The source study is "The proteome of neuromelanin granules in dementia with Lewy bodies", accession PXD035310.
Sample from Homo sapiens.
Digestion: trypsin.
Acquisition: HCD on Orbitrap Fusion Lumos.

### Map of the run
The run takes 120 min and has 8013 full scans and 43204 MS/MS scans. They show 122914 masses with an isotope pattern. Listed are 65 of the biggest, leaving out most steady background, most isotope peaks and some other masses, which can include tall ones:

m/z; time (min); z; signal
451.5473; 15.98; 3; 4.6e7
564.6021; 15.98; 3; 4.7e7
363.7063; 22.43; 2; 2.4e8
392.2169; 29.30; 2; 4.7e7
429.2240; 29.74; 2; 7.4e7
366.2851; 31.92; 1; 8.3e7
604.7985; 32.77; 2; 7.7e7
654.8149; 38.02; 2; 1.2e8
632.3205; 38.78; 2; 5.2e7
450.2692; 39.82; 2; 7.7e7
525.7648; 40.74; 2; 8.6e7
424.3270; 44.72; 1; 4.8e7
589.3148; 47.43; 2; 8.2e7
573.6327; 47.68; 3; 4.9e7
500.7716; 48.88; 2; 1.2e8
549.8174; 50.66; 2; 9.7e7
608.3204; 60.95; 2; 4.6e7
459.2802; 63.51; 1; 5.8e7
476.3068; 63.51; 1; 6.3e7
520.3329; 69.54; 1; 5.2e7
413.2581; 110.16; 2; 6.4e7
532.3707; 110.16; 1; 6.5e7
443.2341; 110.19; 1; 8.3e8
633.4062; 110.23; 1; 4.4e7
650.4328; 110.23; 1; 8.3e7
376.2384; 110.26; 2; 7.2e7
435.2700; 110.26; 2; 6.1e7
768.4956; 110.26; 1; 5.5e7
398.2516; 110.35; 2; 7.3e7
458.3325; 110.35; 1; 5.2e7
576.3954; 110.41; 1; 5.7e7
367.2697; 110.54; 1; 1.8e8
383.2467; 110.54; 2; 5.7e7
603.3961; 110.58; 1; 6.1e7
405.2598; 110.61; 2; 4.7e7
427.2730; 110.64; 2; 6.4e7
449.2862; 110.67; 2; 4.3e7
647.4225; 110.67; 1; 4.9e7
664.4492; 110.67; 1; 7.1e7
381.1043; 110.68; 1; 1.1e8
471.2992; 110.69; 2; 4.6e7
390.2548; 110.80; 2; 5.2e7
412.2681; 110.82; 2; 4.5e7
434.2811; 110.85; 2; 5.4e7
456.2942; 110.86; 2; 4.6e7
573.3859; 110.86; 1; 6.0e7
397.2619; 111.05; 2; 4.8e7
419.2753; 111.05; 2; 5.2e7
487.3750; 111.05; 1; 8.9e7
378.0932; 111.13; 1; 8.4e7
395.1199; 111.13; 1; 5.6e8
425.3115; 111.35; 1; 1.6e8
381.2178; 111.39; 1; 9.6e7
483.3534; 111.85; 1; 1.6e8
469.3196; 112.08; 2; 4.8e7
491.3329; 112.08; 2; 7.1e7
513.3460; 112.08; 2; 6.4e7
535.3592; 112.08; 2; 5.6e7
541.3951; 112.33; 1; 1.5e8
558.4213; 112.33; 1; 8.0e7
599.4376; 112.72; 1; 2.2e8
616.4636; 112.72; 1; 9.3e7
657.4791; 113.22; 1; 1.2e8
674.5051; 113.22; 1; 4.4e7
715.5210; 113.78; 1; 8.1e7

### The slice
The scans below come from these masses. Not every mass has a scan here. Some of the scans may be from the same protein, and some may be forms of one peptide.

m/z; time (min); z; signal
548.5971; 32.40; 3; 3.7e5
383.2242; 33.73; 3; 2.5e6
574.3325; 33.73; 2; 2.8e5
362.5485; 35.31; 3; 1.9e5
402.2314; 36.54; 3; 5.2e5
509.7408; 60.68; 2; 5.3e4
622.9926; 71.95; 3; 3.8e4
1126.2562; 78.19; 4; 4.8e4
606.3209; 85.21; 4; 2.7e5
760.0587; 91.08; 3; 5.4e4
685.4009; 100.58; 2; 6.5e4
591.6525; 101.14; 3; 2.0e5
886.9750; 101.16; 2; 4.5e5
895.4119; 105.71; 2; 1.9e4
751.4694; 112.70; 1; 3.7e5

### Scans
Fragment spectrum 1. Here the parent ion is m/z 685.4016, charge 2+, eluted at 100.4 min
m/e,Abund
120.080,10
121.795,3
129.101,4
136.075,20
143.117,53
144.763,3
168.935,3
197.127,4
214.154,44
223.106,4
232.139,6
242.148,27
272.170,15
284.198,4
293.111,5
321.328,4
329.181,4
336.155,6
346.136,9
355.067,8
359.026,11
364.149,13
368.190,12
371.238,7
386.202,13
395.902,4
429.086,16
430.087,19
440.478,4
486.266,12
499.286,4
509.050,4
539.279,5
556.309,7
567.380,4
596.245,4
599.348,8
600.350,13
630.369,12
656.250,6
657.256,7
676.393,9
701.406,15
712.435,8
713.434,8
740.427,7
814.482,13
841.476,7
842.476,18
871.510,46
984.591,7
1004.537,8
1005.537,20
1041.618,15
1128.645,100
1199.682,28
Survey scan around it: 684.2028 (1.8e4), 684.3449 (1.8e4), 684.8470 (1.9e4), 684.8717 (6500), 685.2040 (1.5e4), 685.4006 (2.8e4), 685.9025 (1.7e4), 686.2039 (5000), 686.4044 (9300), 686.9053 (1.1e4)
Possible peptides: {"(cam)-IASGLGLAWIVGR": "80%"}
Fragment matches:
232.139 y2
630.369 y5
701.406 y6
814.482 y7
871.510 y8
984.591 y9
1041.618 y10
1128.645 y11
1199.682 y12
600.350 y12^2
242.148 b2
329.181 b3
386.202 b4
499.286 b5
556.309 b6
740.427 b8
368.190 b4-18
143.117 a1
214.154 a2
712.435 a8
676.393 precursor-18^2

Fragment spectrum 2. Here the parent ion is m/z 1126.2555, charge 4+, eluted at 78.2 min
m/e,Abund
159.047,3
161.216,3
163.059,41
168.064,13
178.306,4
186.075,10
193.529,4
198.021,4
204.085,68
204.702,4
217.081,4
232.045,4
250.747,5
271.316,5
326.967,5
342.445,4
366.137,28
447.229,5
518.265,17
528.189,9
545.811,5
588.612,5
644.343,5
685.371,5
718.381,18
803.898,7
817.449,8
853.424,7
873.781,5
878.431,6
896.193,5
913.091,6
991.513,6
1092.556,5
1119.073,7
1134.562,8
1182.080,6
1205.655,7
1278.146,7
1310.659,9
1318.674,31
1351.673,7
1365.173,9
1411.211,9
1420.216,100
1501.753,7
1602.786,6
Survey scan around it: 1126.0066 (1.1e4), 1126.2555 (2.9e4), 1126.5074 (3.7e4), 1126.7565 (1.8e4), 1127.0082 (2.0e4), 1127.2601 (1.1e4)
Possible peptides: {"LGDGLGHVELTLSEGQVN(HexNAc2Hex9)VSIAQSGR at M+1": "90%"}
Fragment matches:
447.229 y4
518.265 y5
718.381 y7
817.449 y8
878.431 b9
991.513 b10
1092.556 b11
1205.655 b12
803.898 b16^2
853.424 b17^2
168.064 HexNAc-2H2O
186.075 HexNAc-H2O
204.085 HexNAc
366.137 HexHexNAc
528.189 Hex2HexNAc
1318.674 Y0^2
1420.216 Y1^2
1602.786 Y3^2
217.081 internal SE

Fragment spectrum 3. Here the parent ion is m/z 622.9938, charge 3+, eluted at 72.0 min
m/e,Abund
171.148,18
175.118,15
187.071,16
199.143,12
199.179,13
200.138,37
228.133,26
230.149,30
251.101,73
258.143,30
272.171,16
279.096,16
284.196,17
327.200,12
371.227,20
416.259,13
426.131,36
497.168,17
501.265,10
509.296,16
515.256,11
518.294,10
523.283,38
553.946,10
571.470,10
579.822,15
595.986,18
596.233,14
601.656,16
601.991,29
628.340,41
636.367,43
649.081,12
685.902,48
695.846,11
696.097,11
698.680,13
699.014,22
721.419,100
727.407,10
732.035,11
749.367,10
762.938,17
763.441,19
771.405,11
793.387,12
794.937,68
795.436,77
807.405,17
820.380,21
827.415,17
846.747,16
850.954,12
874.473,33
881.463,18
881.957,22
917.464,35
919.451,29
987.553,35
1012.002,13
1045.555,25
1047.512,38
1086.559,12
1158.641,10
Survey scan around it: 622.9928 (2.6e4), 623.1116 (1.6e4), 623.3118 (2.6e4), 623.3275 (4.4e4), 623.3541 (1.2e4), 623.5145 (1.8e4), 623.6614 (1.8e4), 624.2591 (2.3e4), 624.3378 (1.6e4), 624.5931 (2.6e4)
Possible peptides: {"DYM(ox)AVLIKDDGTLQLR": "99%"}
Fragment matches:
175.118 y1
416.259 y3
917.464 y8
1045.555 y9
523.283 y9^2
1158.641 y10
579.822 y10^2
636.367 y11^2
685.902 y12^2
721.419 y13^2
794.937 y14^2
279.096 b2
426.131 b3
497.168 b4
596.233 b5
762.938 y14-64^2
1047.512 b9-18
251.101 a2
601.656 precursor-64^3
284.196 internal AVL
601.991 precursor-64^3 M+1
763.441 y14-64^2 M+1
795.436 y14^2 M+1

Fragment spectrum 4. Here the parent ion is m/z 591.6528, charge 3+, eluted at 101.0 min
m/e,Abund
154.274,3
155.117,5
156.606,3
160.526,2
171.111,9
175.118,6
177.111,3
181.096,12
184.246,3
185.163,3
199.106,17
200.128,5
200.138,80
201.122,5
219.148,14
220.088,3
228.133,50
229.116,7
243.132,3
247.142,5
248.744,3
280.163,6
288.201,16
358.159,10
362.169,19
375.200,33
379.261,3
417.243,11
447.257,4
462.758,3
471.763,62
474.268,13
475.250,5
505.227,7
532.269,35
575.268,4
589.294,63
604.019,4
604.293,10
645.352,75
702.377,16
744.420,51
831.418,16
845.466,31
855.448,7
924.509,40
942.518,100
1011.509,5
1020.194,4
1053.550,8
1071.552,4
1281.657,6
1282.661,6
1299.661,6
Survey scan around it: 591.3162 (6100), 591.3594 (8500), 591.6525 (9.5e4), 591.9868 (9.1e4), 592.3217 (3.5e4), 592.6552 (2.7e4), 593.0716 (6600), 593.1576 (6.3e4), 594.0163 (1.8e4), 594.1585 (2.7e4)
Possible peptides: {"(cam)-AVFVDLEPTVIDEIR": "75%"}
Fragment matches:
175.118 y1
288.201 y2
417.243 y3
532.269 y4
645.352 y5
744.420 y6
845.466 y7
942.518 y8
471.763 y8^2
1071.552 y9
1299.661 y11
228.133 b2
375.200 b3
474.268 b4
589.294 b5
702.377 b6
831.418 b7
924.509 y8-18
462.758 y8-18^2
1053.550 y9-18
1281.657 y11-18
1011.509 b9-18
200.138 a2
171.111 internal PT-28
181.096 internal PT-18
199.106 internal PT
201.122 internal TV
219.148 internal VF-28
229.116 internal DL
243.132 internal LE
247.142 internal VF
358.159 internal DLE
362.169 internal FVD
475.250 internal FVDL
1282.661 y11-18 M+1

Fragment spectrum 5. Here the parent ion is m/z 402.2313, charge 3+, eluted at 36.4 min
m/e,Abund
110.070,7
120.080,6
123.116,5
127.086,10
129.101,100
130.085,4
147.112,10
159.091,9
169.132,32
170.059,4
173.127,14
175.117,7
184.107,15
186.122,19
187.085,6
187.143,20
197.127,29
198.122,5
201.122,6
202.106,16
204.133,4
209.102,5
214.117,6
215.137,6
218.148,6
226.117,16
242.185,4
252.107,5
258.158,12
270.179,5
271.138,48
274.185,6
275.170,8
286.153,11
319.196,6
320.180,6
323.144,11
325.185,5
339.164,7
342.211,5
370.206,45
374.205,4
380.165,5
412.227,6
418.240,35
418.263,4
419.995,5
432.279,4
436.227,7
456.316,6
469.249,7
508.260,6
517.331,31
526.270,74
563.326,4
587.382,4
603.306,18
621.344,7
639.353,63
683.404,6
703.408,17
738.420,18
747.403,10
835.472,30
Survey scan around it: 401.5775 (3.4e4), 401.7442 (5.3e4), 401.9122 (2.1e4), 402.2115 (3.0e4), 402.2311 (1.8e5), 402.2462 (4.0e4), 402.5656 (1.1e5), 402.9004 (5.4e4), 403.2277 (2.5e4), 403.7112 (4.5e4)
Possible peptides: {"(cam)-VNVPVIGGHAGK": "75%"}
Fragment matches:
147.112 y1
204.133 y2
275.170 y3
412.227 y4
469.249 y5
526.270 y6
639.353 y7
320.180 y7^2
738.420 y8
835.472 y9
418.240 y9^2
271.138 b2
370.206 b3
130.085 y1-17
186.122 y2-18
129.101 a1
342.211 a3
169.132 internal VP-28
197.127 internal VP
209.102 internal HA
214.117 internal NV
252.107 internal GGH
270.179 internal VIG
323.144 internal GGHA
110.070 imm H

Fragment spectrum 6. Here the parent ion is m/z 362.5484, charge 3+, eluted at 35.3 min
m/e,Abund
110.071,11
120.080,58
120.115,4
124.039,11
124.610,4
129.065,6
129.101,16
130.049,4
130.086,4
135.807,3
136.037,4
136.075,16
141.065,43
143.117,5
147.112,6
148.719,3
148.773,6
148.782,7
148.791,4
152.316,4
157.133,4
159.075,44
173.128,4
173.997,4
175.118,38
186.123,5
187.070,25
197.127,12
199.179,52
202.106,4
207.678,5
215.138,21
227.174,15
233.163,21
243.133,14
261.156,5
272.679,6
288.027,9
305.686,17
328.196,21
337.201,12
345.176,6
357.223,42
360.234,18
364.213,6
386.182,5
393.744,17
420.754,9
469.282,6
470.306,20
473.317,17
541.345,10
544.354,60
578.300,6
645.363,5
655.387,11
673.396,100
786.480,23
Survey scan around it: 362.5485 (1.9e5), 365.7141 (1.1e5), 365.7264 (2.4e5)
Possible peptides: {"GELLEAIK(cam)R": "90%"}
Fragment matches:
175.118 y1
360.234 y2
473.317 y3
544.354 y4
272.679 y4^2
673.396 y5
337.201 y5^2
786.480 y6
393.744 y6^2
187.070 b2
655.387 y5-18
328.196 y5-18^2
159.075 a2
199.179 internal LL-28
215.138 internal EL-28
227.174 internal LL
243.133 internal EL

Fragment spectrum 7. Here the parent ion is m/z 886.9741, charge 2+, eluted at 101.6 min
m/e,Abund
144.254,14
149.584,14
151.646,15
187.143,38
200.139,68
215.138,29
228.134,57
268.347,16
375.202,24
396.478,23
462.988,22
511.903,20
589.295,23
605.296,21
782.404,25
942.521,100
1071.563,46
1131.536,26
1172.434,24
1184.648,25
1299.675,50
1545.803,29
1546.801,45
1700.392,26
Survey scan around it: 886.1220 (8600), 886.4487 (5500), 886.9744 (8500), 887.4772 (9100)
Possible peptides: {"(cam)-AVFVDLEPTVIDEIR": "35%"}
Fragment matches:
942.521 y8
1071.563 y9
1184.648 y10
1299.675 y11
1545.803 y13
228.134 b2
375.202 b3
589.295 b5
200.139 a2
1546.801 y13 M+1

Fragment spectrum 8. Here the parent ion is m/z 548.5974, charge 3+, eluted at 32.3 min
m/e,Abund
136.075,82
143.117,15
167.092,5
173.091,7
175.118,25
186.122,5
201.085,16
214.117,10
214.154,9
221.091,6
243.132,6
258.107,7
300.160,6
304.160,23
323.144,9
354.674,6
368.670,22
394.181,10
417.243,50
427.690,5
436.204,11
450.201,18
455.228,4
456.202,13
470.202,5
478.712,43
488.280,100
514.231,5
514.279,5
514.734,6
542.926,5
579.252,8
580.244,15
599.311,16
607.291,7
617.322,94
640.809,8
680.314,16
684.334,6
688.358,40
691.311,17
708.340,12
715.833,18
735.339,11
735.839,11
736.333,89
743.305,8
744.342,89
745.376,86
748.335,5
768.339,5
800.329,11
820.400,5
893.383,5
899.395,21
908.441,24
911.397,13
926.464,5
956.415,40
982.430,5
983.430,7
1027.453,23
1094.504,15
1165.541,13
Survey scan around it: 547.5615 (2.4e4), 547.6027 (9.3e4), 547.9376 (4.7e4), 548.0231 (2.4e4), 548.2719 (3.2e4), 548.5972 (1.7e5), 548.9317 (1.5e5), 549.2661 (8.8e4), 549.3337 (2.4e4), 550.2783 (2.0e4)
Possible peptides: unknown

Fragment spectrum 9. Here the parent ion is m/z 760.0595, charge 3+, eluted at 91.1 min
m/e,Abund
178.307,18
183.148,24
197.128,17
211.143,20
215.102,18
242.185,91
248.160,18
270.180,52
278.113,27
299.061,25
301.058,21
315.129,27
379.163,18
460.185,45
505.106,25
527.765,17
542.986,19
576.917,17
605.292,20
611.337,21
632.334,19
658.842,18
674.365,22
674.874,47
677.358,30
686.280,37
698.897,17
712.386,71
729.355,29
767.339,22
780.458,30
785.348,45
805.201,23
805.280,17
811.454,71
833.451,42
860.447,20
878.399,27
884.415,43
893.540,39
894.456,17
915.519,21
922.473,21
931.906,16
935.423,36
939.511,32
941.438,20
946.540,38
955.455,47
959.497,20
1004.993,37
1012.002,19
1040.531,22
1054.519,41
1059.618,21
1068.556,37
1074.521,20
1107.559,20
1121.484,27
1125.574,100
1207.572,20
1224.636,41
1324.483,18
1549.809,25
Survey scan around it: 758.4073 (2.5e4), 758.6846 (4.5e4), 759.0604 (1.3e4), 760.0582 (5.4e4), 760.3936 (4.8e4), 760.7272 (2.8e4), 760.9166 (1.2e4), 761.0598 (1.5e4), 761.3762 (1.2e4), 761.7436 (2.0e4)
Possible peptides: {"(cam)-LVPNM(ox)TPEVVGEQVTSYLTK": "50%", "(cam)-LVP(ox)NMTPEVVGEQVTSYLTK": "5%"}
These differ only in where the modification sits.
Fragment matches (best match):
248.160 y2
611.337 y5
712.386 y6
811.454 y7
939.511 y8
1068.556 y9
1125.574 y10
1224.636 y11
1549.809 y14
1004.993 y18^2
270.180 b2
729.355 b6
955.455 b8
1054.519 b9
1107.559 y10-18
242.185 a2
315.129 internal GEQ
460.185 internal PNM(ox)T
686.280 internal PNM(ox)TPE

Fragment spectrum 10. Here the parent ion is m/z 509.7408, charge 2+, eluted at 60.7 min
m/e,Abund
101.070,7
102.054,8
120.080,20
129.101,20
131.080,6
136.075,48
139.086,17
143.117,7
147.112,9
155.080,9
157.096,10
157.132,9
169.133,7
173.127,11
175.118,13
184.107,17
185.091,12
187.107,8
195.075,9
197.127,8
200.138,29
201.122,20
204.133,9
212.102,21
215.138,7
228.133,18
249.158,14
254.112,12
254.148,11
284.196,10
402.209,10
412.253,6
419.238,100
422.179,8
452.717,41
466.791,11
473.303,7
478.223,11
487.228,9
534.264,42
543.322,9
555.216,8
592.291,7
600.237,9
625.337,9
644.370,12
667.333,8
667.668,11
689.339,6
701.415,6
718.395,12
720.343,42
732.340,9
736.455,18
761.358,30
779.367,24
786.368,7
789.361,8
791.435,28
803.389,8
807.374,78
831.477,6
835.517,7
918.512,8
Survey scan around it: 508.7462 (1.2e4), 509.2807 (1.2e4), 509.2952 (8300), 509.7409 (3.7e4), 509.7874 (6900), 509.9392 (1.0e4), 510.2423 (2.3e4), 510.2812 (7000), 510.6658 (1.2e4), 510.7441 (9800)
Possible peptides: {"(cam)-GPSWDPFR": "75%"}
Fragment matches:
175.118 y1
419.238 y3
534.264 y4
720.343 y5
807.374 y6
452.717 y7^2
212.102 b2
600.237 b5
402.209 y3-17
789.361 y6-18
184.107 a2
120.080 imm F

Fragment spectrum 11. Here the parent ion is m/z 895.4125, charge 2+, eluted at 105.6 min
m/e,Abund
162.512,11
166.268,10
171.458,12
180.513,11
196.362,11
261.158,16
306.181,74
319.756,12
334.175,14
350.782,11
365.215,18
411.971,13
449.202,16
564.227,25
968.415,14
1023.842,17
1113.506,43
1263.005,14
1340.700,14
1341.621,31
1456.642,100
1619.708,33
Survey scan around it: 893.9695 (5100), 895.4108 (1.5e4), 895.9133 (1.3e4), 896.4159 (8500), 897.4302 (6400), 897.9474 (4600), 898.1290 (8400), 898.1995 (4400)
Possible peptides: {"(cam)-LYDDIDFDIEEFAK": "30%"}
Fragment matches:
365.215 y3
1113.506 y9
1341.621 y11
1456.642 y12
1619.708 y13
334.175 b2
449.202 b3
564.227 b4
306.181 a2

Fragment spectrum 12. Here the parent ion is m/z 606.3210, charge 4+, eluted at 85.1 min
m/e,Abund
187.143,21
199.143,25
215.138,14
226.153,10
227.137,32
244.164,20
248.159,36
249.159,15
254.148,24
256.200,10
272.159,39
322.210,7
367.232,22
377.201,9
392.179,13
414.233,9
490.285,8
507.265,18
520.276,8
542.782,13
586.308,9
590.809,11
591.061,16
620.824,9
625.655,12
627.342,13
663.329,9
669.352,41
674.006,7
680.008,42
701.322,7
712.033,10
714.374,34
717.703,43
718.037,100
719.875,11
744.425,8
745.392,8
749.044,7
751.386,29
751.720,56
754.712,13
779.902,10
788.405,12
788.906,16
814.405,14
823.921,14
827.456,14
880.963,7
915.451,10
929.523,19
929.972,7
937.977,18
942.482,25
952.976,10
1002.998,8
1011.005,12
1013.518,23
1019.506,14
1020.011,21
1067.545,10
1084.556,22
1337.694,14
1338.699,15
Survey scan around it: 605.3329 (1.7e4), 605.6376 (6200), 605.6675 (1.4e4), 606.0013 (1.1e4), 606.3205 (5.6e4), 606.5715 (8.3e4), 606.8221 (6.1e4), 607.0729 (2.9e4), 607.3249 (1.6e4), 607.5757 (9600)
Possible peptides: {"(cam)-LTLYDIAHTPGVAADLSHIETK": "60%"}
Fragment matches:
248.159 y2
377.201 y3
490.285 y4
627.342 y5
714.374 y6
827.456 y7
414.233 y7^2
942.482 y8
1013.518 y9
507.265 y9^2
1084.556 y10
542.782 y10^2
620.824 y12^2
1337.694 y13
669.352 y13^2
719.875 y14^2
788.405 y15^2
823.921 y16^2
937.977 y18^2
625.655 y18^3
1019.506 y19^2
680.008 y19^3
717.703 y20^3
751.386 y21^3
272.159 b2
663.329 b5
1338.699 b12
254.148 b2-18
367.232 b3-18
1067.545 b9-18
244.164 a2
187.143 internal TL-28
215.138 internal TL
392.179 internal LYD
718.037 y20^3 M+1
751.720 y21^3 M+1
788.906 y15^2 M+1
1020.011 y19^2 M+1

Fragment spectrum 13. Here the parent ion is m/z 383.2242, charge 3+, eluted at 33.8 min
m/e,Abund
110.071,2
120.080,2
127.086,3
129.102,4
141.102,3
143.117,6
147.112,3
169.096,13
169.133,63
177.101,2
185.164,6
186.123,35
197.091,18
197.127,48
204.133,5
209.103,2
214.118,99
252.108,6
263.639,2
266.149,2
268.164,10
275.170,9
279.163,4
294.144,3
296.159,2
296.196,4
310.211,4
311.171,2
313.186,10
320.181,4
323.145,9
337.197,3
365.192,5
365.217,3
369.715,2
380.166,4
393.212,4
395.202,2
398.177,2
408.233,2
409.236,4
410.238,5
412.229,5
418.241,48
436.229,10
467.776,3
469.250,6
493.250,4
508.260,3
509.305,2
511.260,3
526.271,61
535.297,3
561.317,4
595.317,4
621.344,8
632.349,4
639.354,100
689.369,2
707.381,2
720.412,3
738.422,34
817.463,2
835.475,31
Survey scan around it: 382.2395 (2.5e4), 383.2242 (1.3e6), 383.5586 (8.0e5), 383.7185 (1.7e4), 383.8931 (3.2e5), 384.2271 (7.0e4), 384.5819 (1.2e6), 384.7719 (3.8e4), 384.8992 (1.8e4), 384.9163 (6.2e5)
Possible peptides: {"VNVPVIGGHAGK": "99%"}
Fragment matches:
147.112 y1
204.133 y2
275.170 y3
412.229 y4
469.250 y5
526.271 y6
263.639 y6^2
639.354 y7
320.181 y7^2
738.422 y8
369.715 y8^2
835.475 y9
418.241 y9^2
279.163 y9^3
467.776 y10^2
214.118 b2
313.186 b3
410.238 b4
509.305 b5
129.102 y1-18
395.202 y4-17
197.091 b2-17
296.159 b3-17
393.212 b4-17
186.123 a2
169.133 internal VP-28
197.127 internal VP
209.103 internal HA
252.108 internal GGH
296.196 internal VPV
310.211 internal PVI
311.171 internal NVP
323.145 internal GGHA
365.192 internal IGGH
110.071 imm H

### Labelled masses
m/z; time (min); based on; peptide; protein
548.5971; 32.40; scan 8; no label; -
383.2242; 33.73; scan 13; VNVPVIGGHAGK; MDH2
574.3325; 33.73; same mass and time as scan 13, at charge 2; VNVPVIGGHAGK; MDH2
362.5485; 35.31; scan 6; GELLEAIK(cam)R; SOD2
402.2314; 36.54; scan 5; (cam)-VNVPVIGGHAGK (uncertain); MDH2, if the peptide is right
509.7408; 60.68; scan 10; (cam)-GPSWDPFR (uncertain); HSPB1, if the peptide is right
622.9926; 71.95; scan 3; DYM(ox)AVLIKDDGTLQLR; CNTNAP1
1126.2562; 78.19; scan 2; LGDGLGHVELTLSEGQVN(HexNAc2Hex9)VSIAQSGR at M+1; CNTNAP1
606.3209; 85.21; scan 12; (cam)-LTLYDIAHTPGVAADLSHIETK (uncertain); MDH2, if the peptide is right
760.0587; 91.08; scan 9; (cam)-LVPNM(ox)TPEVVGEQVTSYLTK (uncertain); CNDP2, if the peptide is right
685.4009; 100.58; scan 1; (cam)-IASGLGLAWIVGR (uncertain); MGST3, if the peptide is right
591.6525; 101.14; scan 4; (cam)-AVFVDLEPTVIDEIR (uncertain); TUBA4A, if the peptide is right
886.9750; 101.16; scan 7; (cam)-AVFVDLEPTVIDEIR (only a guess); TUBA4A, if the peptide is right
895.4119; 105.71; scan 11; (cam)-LYDDIDFDIEEFAK (only a guess); CNDP2, if the peptide is right
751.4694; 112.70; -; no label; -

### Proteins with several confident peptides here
- Scans 2 and 3: 2 peptides of Contactin-associated protein 1 (CNTNAP1, P78357). These scans cover residues 403-428 and 1106-1121 of its 1384 residues.